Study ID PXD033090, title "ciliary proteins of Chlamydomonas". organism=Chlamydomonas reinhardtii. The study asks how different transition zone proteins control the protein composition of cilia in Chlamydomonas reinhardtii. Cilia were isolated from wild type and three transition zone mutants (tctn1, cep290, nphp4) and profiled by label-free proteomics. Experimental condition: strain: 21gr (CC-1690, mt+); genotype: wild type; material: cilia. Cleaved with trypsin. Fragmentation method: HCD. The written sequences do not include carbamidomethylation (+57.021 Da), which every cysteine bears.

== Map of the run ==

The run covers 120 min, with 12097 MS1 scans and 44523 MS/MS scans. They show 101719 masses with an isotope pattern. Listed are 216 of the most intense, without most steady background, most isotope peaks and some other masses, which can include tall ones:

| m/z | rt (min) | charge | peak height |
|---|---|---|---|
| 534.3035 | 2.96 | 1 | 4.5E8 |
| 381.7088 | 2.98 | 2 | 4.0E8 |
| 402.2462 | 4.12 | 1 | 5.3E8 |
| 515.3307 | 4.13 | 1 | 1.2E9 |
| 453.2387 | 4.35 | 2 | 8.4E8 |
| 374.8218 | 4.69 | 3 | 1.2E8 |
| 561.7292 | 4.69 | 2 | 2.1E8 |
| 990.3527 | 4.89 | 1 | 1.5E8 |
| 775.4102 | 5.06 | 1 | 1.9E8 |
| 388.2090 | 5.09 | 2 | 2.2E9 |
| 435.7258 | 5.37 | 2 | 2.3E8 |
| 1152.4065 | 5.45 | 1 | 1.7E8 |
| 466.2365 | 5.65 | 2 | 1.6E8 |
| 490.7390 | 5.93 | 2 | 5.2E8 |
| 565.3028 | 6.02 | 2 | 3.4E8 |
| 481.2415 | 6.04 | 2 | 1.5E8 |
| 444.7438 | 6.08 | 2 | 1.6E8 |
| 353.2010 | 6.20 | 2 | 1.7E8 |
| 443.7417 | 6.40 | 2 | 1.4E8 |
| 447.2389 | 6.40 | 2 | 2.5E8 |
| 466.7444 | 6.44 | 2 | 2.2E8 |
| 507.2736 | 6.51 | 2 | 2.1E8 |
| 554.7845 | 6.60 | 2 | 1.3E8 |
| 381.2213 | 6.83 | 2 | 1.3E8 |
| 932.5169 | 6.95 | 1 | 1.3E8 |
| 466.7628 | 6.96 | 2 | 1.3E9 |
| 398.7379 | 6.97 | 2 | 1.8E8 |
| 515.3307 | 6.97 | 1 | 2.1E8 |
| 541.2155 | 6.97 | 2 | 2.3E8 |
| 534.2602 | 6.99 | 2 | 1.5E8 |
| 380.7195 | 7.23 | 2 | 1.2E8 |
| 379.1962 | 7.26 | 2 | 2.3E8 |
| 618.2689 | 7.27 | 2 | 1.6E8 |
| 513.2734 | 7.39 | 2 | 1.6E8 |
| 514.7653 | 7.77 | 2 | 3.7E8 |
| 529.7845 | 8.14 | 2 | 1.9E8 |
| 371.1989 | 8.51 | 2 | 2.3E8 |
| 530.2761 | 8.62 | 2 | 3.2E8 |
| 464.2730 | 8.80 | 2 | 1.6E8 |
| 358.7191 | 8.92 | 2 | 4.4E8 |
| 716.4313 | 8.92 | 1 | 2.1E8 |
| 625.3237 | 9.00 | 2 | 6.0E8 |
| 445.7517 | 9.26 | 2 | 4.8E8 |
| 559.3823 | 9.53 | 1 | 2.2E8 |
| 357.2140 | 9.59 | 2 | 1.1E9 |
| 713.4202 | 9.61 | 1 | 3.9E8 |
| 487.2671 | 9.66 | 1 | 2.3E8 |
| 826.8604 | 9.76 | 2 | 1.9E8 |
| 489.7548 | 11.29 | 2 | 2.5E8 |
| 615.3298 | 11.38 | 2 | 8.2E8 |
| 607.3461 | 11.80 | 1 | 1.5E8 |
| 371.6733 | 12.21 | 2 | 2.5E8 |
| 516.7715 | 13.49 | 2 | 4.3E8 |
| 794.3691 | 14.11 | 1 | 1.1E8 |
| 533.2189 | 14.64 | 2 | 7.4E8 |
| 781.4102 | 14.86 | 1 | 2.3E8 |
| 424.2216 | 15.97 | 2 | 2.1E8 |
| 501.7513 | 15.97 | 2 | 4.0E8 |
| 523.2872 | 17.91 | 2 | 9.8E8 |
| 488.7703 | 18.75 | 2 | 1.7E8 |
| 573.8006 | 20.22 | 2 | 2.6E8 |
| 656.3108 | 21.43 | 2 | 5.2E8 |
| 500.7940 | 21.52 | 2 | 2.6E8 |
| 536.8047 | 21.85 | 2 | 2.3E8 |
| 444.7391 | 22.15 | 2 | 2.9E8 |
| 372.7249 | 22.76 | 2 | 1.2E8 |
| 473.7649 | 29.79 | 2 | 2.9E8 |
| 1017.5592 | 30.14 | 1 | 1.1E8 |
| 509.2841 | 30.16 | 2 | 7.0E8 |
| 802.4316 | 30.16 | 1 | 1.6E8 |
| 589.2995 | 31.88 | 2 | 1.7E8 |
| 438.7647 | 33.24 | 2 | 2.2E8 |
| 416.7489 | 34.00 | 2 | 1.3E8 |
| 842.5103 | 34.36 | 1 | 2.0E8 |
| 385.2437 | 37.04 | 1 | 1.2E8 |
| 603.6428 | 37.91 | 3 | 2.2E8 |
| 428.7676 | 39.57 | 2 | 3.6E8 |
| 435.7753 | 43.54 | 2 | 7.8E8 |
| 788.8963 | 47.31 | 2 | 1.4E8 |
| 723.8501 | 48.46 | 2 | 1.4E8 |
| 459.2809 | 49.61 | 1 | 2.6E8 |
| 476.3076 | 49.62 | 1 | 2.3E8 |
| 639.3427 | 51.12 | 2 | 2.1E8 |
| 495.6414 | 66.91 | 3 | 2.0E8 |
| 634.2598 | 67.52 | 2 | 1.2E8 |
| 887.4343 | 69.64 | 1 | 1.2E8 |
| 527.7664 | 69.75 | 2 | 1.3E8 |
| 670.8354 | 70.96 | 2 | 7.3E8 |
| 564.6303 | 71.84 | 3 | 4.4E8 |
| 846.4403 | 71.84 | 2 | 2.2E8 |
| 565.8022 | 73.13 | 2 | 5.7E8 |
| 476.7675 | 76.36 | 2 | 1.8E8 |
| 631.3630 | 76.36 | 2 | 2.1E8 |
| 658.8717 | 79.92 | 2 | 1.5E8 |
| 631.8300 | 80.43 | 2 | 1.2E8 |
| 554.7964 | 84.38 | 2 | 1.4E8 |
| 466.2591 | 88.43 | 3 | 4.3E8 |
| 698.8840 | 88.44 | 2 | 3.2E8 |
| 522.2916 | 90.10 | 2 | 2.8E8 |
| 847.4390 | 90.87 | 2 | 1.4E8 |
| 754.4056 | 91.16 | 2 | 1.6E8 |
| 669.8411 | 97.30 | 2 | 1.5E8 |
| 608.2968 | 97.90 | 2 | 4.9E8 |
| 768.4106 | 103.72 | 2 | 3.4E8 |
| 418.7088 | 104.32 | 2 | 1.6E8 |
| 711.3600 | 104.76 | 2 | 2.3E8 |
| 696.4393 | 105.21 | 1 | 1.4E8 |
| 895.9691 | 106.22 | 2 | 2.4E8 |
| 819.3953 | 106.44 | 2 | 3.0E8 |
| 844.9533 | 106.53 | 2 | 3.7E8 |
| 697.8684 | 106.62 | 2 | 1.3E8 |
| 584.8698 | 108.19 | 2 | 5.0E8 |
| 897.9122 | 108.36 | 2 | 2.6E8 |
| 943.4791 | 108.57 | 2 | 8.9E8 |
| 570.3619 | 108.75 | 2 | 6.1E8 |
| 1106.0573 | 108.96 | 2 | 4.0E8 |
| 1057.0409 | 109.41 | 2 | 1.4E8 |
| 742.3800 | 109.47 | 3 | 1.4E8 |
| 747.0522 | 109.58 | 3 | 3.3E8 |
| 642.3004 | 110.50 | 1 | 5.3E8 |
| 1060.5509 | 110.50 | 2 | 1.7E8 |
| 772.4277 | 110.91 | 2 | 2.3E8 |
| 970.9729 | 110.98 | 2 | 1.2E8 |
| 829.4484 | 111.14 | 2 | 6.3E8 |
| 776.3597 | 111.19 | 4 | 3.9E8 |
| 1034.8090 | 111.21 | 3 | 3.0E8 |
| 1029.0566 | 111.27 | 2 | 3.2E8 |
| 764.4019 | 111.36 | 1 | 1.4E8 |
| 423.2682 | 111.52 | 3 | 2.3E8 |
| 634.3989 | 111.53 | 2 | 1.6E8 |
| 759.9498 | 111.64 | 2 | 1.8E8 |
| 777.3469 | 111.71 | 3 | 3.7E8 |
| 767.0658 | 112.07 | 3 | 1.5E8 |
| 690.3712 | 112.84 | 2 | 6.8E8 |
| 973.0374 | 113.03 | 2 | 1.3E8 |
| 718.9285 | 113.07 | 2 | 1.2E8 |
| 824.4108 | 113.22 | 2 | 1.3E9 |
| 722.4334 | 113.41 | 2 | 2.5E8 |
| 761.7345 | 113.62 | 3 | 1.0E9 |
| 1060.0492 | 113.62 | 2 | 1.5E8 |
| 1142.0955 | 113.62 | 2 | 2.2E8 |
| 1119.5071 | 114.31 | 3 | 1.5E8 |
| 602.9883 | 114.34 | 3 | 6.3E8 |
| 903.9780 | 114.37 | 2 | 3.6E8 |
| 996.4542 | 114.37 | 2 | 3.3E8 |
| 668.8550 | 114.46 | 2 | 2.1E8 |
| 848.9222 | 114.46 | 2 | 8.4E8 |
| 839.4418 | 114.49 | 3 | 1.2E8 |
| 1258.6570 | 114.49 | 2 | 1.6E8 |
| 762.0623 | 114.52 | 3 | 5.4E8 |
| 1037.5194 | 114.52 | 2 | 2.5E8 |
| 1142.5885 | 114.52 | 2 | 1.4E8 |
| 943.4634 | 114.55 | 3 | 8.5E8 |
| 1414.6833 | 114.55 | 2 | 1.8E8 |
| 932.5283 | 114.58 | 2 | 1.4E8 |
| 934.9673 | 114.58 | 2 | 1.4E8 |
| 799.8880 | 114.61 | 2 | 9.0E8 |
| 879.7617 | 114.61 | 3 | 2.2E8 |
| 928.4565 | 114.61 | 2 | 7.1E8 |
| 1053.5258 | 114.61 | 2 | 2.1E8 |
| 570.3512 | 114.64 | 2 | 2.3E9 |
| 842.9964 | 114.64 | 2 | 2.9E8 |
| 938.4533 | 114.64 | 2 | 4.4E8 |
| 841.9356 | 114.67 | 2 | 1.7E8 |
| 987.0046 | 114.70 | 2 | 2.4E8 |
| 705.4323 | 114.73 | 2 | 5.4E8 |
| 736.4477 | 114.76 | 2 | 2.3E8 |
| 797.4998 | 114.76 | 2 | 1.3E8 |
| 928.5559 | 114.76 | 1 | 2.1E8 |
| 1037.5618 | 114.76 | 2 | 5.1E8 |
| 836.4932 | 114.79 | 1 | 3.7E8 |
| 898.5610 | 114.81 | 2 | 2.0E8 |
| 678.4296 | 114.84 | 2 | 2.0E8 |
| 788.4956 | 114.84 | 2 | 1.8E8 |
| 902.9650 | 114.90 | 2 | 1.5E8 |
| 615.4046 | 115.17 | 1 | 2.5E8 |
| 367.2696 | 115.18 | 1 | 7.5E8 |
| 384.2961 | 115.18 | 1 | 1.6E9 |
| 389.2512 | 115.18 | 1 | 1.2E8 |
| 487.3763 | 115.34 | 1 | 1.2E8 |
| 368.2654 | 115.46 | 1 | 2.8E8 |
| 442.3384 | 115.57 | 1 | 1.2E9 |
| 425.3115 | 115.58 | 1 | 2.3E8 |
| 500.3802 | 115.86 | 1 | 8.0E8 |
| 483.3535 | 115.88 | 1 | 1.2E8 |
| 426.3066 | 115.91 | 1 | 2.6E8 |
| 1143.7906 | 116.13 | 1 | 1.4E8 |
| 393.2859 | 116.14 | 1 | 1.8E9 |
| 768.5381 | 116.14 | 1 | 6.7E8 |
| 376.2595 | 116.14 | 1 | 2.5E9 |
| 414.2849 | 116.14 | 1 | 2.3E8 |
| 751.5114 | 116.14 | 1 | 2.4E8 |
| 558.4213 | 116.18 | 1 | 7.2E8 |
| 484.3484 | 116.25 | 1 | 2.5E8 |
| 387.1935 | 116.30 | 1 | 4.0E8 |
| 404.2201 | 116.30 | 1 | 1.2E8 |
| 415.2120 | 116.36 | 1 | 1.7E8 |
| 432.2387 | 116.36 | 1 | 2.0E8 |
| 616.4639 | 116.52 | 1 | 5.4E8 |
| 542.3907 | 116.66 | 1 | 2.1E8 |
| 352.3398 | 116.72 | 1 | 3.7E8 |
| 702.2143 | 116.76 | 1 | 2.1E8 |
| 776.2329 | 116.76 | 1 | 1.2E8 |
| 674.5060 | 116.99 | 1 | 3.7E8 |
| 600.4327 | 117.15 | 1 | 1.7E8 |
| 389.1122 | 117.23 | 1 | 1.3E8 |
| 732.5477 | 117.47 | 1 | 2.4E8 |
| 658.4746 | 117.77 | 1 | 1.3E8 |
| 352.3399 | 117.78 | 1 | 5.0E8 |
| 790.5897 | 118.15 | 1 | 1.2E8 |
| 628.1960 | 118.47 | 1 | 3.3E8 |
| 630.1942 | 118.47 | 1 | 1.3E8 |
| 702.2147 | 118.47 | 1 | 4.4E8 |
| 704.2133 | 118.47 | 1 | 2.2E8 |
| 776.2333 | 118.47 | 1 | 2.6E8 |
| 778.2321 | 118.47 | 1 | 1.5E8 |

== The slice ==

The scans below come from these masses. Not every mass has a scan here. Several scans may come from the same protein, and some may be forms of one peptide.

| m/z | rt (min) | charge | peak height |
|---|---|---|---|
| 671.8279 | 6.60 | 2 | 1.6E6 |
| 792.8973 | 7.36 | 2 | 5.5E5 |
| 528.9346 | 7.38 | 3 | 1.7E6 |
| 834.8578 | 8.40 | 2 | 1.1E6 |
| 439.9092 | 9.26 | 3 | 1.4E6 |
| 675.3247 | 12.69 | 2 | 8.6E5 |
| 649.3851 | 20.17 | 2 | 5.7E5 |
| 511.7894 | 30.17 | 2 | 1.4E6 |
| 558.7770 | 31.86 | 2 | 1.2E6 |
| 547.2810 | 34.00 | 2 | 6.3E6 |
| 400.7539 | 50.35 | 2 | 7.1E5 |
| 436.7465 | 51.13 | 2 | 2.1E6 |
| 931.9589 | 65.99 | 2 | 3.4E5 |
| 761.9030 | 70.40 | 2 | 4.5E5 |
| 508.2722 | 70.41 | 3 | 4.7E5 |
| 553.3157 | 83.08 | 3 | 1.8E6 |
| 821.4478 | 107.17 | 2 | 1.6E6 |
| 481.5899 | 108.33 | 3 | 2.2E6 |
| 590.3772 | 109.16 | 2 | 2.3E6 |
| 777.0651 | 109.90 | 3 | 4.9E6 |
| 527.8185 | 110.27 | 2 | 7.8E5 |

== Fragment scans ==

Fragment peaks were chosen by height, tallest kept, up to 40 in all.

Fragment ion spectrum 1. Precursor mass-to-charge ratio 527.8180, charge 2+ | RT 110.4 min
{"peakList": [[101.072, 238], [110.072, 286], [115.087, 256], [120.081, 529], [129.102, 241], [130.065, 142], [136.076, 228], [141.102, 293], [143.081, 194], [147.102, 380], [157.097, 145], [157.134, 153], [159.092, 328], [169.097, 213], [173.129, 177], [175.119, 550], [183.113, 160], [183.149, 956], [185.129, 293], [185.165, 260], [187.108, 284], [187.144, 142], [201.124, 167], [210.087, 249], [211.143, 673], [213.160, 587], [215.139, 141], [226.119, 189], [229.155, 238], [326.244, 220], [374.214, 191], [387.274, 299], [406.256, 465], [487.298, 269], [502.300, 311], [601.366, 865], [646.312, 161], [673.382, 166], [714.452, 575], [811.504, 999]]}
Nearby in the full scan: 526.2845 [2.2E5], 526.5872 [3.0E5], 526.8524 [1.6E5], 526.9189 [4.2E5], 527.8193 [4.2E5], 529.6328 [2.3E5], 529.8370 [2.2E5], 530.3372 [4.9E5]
Putative peptide: SGVPLVDVLR (prob. 0.99)
Interpreted peaks: 175.119 -> y1 | 226.119 -> b3-18 | 387.274 -> y3 | 406.256 -> y7(2+) | 502.300 -> y4 | 601.366 -> y5 | 714.452 -> y6 | 811.504 -> y7

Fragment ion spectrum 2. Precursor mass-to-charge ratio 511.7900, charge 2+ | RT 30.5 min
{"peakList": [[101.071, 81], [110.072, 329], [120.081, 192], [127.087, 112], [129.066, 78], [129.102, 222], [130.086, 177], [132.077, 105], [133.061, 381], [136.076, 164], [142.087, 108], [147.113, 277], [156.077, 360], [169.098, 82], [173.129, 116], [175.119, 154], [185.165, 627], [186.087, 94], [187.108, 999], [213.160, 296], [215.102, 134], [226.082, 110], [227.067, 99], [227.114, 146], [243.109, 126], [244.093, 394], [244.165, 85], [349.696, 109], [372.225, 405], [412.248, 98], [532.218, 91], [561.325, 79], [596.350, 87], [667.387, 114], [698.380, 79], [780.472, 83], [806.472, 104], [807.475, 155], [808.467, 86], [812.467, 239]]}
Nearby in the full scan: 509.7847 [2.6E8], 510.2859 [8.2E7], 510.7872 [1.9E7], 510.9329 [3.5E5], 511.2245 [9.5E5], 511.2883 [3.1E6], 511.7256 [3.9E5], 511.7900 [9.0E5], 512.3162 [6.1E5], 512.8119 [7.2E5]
Putative peptide: NQLAGGLPPR (prob. 0.90)
Interpreted peaks: 101.071 -> imm. Q | 175.119 -> y1 | 226.082 -> b2-17 | 243.109 -> b2 | 596.350 -> y6 | 667.387 -> y7 | 780.472 -> y8

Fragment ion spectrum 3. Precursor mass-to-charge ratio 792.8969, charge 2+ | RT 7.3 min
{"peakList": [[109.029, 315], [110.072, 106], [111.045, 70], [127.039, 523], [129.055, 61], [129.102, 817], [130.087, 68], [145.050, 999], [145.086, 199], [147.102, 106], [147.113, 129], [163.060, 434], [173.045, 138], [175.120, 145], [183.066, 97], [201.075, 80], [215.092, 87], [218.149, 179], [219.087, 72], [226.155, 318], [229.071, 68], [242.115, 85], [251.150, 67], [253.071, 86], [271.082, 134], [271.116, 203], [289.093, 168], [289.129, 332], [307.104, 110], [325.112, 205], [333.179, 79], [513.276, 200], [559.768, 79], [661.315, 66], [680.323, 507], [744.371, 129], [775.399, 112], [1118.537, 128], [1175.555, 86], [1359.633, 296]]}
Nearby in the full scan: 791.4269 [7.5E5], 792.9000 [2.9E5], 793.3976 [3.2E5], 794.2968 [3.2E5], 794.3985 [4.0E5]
Putative peptide: PKPSGPSTTAAAADDAK (prob. 0.99)
Interpreted peaks: 129.102 -> y1-18 | 130.087 -> y1-17 | 147.113 -> y1 | 218.149 -> y2 | 226.155 -> b2 | 242.115 -> int PSG | 333.179 -> y3 | 559.768 -> y12(2+) | 661.315 -> y7 | 680.323 -> y15(2+) | 744.371 -> y16(2+) | 1118.537 -> y12 | 1175.555 -> y13 | 1359.633 -> y15

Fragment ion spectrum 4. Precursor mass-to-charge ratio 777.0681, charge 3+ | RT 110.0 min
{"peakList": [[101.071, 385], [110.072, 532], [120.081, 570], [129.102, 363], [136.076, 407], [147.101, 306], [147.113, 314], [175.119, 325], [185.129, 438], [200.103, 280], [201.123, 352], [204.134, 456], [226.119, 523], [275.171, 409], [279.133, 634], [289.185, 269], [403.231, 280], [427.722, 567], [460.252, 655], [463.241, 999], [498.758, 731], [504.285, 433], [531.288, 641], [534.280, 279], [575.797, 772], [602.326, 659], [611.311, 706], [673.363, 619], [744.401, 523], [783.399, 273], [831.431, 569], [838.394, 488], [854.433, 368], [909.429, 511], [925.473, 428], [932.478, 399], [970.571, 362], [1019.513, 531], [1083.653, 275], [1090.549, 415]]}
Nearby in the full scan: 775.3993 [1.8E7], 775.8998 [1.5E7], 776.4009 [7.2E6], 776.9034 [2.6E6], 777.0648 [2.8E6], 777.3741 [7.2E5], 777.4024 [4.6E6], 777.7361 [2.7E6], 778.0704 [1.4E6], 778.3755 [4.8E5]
Putative peptide: LAAQQAAEAAAATAASTSAAAAGGAAGK (prob. 0.99)
Interpreted peaks: 101.071 -> imm. Q | 129.102 -> y1-18 | 147.113 -> y1 | 185.129 -> b2 | 200.103 -> int AQ | 204.134 -> y2 | 275.171 -> y3 | 403.231 -> y5 | 460.252 -> y6 | 531.288 -> y7 | 602.326 -> y8 | 673.363 -> y9 | 744.401 -> y10 | 783.399 -> b8 | 831.431 -> y11 | 854.433 -> b9 | 925.473 -> b10 | 932.478 -> y12 | 1019.513 -> y13 | 1090.549 -> y14

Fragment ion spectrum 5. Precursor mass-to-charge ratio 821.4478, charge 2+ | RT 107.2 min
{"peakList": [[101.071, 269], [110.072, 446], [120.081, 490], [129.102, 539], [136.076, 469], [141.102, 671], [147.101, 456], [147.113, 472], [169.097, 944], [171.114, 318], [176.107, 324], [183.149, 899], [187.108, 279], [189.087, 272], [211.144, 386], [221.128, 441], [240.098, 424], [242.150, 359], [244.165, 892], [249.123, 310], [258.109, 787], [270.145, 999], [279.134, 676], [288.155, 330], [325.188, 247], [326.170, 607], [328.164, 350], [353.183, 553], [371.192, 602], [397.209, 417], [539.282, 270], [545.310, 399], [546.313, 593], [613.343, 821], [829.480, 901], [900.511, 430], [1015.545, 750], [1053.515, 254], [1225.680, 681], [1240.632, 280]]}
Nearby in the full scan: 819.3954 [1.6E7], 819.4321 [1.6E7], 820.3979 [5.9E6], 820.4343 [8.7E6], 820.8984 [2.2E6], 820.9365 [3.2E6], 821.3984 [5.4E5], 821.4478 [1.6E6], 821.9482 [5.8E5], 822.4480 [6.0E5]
Putative peptide: FTPAPIDAPTSANLVK (prob. 0.90)
Interpreted peaks: 120.081 -> imm. F | 129.102 -> y1-18 | 147.113 -> y1 | 221.128 -> a2 | 249.123 -> b2 | 270.145 -> int TPA | 326.170 -> int PID | 328.164 -> b3-18 | 397.209 -> int APID | 613.343 -> y12(2+) | 829.480 -> y8 | 900.511 -> y9 | 1015.545 -> y10 | 1225.680 -> y12

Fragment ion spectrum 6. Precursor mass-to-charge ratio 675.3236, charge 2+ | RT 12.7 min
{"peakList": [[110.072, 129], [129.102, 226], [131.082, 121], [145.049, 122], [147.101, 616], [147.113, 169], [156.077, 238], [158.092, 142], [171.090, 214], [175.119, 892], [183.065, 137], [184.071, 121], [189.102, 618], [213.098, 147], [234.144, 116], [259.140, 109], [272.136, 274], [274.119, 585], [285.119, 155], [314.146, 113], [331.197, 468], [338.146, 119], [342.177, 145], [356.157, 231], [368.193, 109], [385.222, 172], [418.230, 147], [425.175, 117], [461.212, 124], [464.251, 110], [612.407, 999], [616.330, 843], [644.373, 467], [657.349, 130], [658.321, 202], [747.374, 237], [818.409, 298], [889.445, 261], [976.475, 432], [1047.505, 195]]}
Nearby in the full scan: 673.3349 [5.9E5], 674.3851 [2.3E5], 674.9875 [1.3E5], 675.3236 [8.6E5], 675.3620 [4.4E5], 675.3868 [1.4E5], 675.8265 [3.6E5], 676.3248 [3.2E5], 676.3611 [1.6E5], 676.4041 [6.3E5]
Putative peptide: GSGTASAAMPTSPSK (prob. 0.99)
Interpreted peaks: 129.102 -> y1-18 | 147.113 -> y1 | 184.071 -> b3-18 | 234.144 -> y2 | 285.119 -> b4-18 | 331.197 -> y3 | 356.157 -> b5-18 | 418.230 -> y4 | 616.330 -> y6 | 747.374 -> y7 | 818.409 -> y8 | 889.445 -> y9 | 976.475 -> y10 | 1047.505 -> y11

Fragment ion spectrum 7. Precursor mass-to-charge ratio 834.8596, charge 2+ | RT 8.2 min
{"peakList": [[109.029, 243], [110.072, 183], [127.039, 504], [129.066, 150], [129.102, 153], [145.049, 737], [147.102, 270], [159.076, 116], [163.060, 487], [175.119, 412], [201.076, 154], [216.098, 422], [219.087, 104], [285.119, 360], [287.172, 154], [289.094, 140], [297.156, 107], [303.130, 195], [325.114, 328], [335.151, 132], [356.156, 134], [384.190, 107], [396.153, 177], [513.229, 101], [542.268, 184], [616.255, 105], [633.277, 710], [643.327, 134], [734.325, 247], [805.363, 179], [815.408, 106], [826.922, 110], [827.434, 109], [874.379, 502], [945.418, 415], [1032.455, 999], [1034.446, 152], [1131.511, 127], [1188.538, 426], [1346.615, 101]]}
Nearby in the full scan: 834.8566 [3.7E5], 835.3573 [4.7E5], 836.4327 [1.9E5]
Putative peptide: not identified

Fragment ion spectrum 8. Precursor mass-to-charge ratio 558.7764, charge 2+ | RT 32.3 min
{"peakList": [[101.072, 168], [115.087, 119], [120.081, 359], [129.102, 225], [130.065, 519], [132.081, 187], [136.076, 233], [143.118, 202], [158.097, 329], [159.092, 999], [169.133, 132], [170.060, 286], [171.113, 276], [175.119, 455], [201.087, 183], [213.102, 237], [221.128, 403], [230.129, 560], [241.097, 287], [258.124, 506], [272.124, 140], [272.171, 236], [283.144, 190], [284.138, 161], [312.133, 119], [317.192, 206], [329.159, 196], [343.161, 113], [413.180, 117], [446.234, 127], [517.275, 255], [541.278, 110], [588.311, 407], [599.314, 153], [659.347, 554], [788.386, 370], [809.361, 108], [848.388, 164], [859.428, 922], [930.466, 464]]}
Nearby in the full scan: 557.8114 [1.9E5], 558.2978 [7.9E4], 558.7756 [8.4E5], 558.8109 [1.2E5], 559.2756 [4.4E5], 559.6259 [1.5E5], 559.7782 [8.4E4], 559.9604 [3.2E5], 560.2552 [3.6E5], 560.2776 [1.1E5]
Putative peptide: WAAEAAAEAAR (prob. 0.99)
Interpreted peaks: 159.092 -> imm. W | 175.119 -> y1 | 201.087 -> int AE | 230.129 -> a2 | 258.124 -> b2 | 272.124 -> int AAE | 317.192 -> y3 | 329.159 -> b3 | 343.161 -> int AAEA | 446.234 -> y4 | 517.275 -> y5 | 588.311 -> y6 | 659.347 -> y7 | 788.386 -> y8 | 859.428 -> y9 | 930.466 -> y10

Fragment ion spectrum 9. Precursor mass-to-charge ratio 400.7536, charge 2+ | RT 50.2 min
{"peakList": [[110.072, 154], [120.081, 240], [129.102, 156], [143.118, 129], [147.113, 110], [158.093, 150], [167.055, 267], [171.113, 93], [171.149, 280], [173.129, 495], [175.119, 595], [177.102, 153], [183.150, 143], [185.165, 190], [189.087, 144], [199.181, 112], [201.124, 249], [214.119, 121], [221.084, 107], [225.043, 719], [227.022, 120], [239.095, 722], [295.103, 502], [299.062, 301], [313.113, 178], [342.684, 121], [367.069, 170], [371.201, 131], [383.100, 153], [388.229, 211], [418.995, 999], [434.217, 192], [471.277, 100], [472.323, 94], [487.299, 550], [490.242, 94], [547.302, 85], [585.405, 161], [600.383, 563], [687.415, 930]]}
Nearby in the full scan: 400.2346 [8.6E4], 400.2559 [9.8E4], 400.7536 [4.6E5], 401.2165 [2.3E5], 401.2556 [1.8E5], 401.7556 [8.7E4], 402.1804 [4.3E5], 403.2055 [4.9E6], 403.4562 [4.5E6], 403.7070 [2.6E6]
Putative peptide: LSLVNVR (prob. 0.90)
Interpreted peaks: 158.093 -> y1-17 | 173.129 -> a2 | 175.119 -> y1 | 201.124 -> b2 | 371.201 -> y3-17 | 388.229 -> y3 | 487.299 -> y4 | 600.383 -> y5 | 687.415 -> y6

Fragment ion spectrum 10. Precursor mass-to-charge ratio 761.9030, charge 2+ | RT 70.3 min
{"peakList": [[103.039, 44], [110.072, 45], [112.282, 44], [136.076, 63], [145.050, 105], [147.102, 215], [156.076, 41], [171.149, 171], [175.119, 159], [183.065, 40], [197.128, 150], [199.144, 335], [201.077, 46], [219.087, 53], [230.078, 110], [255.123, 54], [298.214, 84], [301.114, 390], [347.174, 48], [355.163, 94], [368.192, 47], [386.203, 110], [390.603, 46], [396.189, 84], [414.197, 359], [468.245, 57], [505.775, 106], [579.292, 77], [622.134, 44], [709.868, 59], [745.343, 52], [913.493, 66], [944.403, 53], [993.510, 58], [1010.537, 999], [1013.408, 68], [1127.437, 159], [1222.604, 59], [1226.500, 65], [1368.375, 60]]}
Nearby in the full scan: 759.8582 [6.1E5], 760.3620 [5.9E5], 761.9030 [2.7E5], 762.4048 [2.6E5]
Putative peptide: DGGALVPGSALSVSHR (prob. 0.90)
Interpreted peaks: 110.072 -> imm. H | 175.119 -> y1 | 197.128 -> int VP | 230.078 -> b3 | 301.114 -> b4 | 386.203 -> a5 | 396.189 -> b5-18 | 414.197 -> b5 | 505.775 -> y10(2+) | 913.493 -> y9 | 993.510 -> y10-17 | 1010.537 -> y10

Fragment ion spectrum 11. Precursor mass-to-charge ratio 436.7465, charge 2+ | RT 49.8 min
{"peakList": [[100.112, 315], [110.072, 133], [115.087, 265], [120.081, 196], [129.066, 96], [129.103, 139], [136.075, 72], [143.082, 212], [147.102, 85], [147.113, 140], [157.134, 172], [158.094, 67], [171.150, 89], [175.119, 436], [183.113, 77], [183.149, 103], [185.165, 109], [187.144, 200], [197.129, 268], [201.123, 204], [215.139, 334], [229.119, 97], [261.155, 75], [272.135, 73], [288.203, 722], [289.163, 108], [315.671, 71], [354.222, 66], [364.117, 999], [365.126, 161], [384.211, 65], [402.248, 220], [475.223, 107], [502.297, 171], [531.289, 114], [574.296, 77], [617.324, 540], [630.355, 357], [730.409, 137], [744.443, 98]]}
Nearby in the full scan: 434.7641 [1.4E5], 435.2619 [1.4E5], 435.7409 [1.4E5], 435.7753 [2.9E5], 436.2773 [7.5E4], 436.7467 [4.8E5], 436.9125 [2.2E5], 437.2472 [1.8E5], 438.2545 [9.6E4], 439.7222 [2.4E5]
Putative peptide: AAIDVDLR (prob. 0.99)
Interpreted peaks: 115.087 -> a2 | 143.082 -> b2 | 158.094 -> y1-17 | 175.119 -> y1 | 288.203 -> y2 | 502.297 -> y4 | 617.324 -> y5 | 730.409 -> y6

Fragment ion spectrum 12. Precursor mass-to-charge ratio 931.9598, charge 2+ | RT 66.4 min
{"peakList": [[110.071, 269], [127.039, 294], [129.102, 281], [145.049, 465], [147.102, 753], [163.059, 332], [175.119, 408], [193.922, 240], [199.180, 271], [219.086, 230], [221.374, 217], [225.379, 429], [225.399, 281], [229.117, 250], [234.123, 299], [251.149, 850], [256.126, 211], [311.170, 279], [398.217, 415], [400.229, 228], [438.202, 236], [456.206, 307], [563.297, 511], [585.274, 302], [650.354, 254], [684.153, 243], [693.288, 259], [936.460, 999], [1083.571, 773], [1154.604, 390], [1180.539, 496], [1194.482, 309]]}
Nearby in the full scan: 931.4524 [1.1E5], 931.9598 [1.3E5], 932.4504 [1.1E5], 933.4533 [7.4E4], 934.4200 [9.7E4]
Putative peptide: no confident match

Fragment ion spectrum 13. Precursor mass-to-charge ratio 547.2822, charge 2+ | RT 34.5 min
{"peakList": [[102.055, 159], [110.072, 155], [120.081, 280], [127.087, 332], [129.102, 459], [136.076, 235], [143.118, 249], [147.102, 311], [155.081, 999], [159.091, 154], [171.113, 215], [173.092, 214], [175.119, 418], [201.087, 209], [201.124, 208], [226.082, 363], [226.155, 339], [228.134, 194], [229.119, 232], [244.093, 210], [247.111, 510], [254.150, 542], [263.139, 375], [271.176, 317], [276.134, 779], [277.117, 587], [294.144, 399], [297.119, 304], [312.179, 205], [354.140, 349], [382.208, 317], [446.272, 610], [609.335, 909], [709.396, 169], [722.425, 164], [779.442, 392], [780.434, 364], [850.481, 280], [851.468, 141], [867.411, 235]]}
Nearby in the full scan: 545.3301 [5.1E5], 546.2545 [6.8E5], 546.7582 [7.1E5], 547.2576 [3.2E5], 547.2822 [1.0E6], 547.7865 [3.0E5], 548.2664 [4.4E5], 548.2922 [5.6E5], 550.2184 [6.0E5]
Putative peptide: ENAGLYGTIR (prob. 0.90)
Interpreted peaks: 102.055 -> a1 | 136.076 -> imm. Y | 175.119 -> y1 | 226.082 -> b2-18 | 244.093 -> b2 | 271.176 -> y2-17 | 297.119 -> b3-18 | 354.140 -> b4-18 | 446.272 -> y4 | 609.335 -> y5 | 722.425 -> y6 | 779.442 -> y7 | 850.481 -> y8

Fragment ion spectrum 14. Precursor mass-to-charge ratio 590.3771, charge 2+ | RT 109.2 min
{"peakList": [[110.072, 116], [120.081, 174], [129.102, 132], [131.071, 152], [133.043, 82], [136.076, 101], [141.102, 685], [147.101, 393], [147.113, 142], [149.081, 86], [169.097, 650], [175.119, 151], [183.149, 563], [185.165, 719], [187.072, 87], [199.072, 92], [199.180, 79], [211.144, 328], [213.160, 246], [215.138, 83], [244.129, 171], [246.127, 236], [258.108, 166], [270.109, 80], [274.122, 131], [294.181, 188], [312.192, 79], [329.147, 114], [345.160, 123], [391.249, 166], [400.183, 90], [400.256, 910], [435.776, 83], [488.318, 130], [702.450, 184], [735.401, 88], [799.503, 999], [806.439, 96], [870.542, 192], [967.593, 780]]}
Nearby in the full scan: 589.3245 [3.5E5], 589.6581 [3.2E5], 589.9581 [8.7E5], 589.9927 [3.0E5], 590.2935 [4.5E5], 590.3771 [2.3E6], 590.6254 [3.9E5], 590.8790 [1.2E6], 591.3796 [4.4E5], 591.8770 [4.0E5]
Putative peptide: IVPAPITVTLR (prob. 0.99)
Interpreted peaks: 141.102 -> int PA-28 | 169.097 -> int PA | 175.119 -> y1 | 183.149 -> int PI-28 | 185.165 -> a2 | 211.144 -> int PI | 213.160 -> b2 | 215.138 -> int IT | 294.181 -> int PIT-18 | 312.192 -> int PIT | 391.249 -> y7-18(2+) | 400.256 -> y7(2+) | 435.776 -> y8(2+) | 488.318 -> y4 | 702.450 -> y6 | 799.503 -> y7 | 870.542 -> y8 | 967.593 -> y9

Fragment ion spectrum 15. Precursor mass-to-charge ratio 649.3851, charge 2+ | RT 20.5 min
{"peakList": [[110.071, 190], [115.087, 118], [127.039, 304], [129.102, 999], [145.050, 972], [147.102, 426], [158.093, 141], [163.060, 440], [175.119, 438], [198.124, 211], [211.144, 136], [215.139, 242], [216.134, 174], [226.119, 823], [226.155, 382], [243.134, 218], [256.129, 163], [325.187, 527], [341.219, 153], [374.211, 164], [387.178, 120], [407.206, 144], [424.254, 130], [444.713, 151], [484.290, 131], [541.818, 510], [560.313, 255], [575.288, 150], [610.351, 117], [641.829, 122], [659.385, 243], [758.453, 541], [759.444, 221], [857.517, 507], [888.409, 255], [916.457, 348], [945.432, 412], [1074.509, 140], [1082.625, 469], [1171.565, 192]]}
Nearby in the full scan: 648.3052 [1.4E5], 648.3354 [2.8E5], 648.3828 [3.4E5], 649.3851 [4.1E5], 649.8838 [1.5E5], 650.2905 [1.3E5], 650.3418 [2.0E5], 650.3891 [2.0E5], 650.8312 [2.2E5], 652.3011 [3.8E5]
Putative peptide: SKPQVVVSVAQR (prob. 0.99)
Interpreted peaks: 158.093 -> y1-17 | 175.119 -> y1 | 198.124 -> b2-18 | 216.134 -> b2 | 325.187 -> int PQV | 374.211 -> y3 | 424.254 -> int PQVV | 484.290 -> y9-18(2+) | 541.818 -> y10(2+) | 560.313 -> y5 | 610.351 -> int PQVVVS | 659.385 -> y6 | 758.453 -> y7 | 857.517 -> y8 | 1082.625 -> y10

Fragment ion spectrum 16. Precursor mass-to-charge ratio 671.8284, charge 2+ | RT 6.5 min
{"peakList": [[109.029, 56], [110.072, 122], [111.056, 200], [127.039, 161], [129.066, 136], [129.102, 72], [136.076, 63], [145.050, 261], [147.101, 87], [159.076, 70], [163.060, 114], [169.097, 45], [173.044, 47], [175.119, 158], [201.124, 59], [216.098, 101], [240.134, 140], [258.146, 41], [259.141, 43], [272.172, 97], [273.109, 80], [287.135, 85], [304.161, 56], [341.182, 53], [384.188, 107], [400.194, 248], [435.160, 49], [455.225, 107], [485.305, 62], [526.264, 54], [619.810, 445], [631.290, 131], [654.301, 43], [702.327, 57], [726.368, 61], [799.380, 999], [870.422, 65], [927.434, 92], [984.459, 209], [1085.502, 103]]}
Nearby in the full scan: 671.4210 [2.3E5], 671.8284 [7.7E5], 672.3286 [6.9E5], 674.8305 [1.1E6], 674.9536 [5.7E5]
Putative peptide: ASVTGGAPAGGGGGGGGR (prob. 0.99)
Interpreted peaks: 129.066 -> int GA | 159.076 -> b2 | 169.097 -> int AP | 175.119 -> y1 | 201.124 -> int VT | 216.098 -> int TGG | 240.134 -> b3-18 | 258.146 -> b3 | 287.135 -> int TGGA | 341.182 -> b4-18 | 400.194 -> y11(2+) | 455.225 -> b6-18 | 526.264 -> b7-18 | 631.290 -> y9 | 702.327 -> y10 | 799.380 -> y11 | 870.422 -> y12 | 927.434 -> y13 | 984.459 -> y14 | 1085.502 -> y15

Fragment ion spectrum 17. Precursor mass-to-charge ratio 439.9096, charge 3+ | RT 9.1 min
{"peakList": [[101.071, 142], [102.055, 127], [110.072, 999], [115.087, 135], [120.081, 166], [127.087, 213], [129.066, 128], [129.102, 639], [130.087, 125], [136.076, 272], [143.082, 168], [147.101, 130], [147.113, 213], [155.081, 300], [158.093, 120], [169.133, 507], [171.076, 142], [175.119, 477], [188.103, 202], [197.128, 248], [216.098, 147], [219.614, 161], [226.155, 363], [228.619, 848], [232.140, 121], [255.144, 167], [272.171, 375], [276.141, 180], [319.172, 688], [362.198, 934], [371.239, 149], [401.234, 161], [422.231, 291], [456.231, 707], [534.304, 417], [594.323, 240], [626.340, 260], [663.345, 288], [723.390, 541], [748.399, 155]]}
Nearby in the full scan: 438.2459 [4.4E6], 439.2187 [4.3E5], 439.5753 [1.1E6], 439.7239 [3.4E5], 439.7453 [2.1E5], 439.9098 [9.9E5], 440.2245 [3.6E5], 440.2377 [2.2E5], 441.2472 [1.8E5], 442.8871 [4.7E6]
Putative peptide: DGPKPVPGIHSGR picked at isotope +1 (prob. 0.99)
Interpreted peaks: 110.072 -> imm. H | 127.087 -> int GP-28 | 155.081 -> int GP | 158.093 -> y1-17 | 169.133 -> int PV-28 | 175.119 -> y1 | 197.128 -> int PV | 219.614 -> y4-18(2+) | 226.155 -> int PK | 228.619 -> y4(2+) | 232.140 -> y2 | 319.172 -> y3 | 362.198 -> y7(2+) | 401.234 -> y12(3+) | 456.231 -> y4 | 594.323 -> b6 | 626.340 -> y6 | 723.390 -> y7 | 748.399 -> b8

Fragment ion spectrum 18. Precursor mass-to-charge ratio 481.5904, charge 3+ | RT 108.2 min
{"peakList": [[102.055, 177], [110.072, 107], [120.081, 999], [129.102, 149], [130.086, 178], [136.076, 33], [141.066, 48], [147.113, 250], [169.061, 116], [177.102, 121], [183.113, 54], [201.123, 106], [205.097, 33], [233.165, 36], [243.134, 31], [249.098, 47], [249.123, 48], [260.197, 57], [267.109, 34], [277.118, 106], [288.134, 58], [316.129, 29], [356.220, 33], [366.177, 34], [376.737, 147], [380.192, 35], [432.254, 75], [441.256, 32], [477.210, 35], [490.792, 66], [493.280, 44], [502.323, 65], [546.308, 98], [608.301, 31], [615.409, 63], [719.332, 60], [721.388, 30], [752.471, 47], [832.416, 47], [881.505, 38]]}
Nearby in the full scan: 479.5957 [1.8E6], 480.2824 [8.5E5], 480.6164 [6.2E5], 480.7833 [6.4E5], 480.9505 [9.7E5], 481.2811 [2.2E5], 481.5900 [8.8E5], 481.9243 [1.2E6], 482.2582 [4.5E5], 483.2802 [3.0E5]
Putative peptide: EGFEVEHIELIK (prob. 0.99)
Interpreted peaks: 102.055 -> a1 | 110.072 -> imm. H | 120.081 -> imm. F | 129.102 -> y1-18 | 130.086 -> y1-17 | 147.113 -> y1 | 169.061 -> b2-18 | 177.102 -> int GF-28 | 205.097 -> int GF | 243.134 -> int IE | 249.098 -> int EH-18 | 249.123 -> int FE-28 | 260.197 -> y2 | 267.109 -> int EH | 277.118 -> int FE | 316.129 -> b3-18 | 356.220 -> int IEL | 366.177 -> int VEH | 376.737 -> y6(2+) | 380.192 -> int EHI | 432.254 -> y7-18(2+) | 441.256 -> y7(2+) | 490.792 -> y8(2+) | 493.280 -> int HIEL | 502.323 -> y4 | 546.308 -> y9-18(2+) | 615.409 -> y5 | 752.471 -> y6 | 881.505 -> y7

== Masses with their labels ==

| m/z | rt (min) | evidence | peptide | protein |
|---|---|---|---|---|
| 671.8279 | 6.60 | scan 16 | ASVTGGAPAGGGGGGGGR | Uncharacterized protein (A0A2K3E0P6) |
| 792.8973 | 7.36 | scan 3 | PKPSGPSTTAAAADDAK | Cilia- and flagella-associated protein 36 (A0A2K3DD80) |
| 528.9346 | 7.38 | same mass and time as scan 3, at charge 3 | PKPSGPSTTAAAADDAK | Cilia- and flagella-associated protein 36 (A0A2K3DD80) |
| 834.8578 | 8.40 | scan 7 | not assigned | - |
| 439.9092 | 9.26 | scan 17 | DGPKPVPGIHSGR picked at isotope +1 | Uncharacterized protein (A0A2K3E0P6) |
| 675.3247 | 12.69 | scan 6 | GSGTASAAMPTSPSK | Uncharacterized protein (A0A2K3E0P6) |
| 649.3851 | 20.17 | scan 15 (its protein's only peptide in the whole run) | SKPQVVVSVAQR | SUI1 domain-containing protein (A0A2K3DLH8) (rests on one peptide) |
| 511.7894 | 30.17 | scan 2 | NQLAGGLPPR | Uncharacterized protein (A0A2K3E0P6) |
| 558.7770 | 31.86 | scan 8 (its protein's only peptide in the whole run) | WAAEAAAEAAR | Globin (A0A2K3CTN8) (rests on one peptide) |
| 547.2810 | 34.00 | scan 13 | ENAGLYGTIR | Uncharacterized protein (A0A2K3E0P6) |
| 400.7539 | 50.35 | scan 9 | LSLVNVR | Uncharacterized protein (A0A2K3E0P6) |
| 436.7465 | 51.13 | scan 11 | AAIDVDLR | Uncharacterized protein (A0A2K3E0P6) |
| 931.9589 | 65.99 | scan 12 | not assigned | - |
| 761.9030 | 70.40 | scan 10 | DGGALVPGSALSVSHR | Uncharacterized protein (A0A2K3E0P6) |
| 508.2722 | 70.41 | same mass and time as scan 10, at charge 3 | DGGALVPGSALSVSHR | Uncharacterized protein (A0A2K3E0P6) |
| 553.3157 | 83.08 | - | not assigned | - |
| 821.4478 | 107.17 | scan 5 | FTPAPIDAPTSANLVK | Cilia- and flagella-associated protein 36 (A0A2K3DD80) |
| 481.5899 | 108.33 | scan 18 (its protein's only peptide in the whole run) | EGFEVEHIELIK | Uncharacterized protein (A8HUU7) (rests on one peptide) |
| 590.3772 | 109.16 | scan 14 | IVPAPITVTLR | Uncharacterized protein (A0A2K3E0P6) |
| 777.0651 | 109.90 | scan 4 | LAAQQAAEAAAATAASTSAAAAGGAAGK | Cilia- and flagella-associated protein 36 (A0A2K3DD80) |
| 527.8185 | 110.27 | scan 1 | SGVPLVDVLR | Uncharacterized protein (A0A2K3E0P6) |

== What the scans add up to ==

- Scans 1, 2, 6, 9, 10, 11, 13, 14, 16 and 17: 10 peptides of Uncharacterized protein (CHLRE_02g084150v5, A0A2K3E0P6). These scans cover residues 565-575, 860-867, 1058-1067, 1280-1289, 1337-1343, 1758-1775, 1902-1916, 2190-2202, 2465-2480 and 2732-2741 of its 3306 residues.
- Scans 3, 4 and 5: 3 peptides of Cilia- and flagella-associated protein 36 (CHLRE_09g395250v5, A0A2K3DD80). These scans cover residues 216-243, 353-368 and 449-465 of its 485 residues.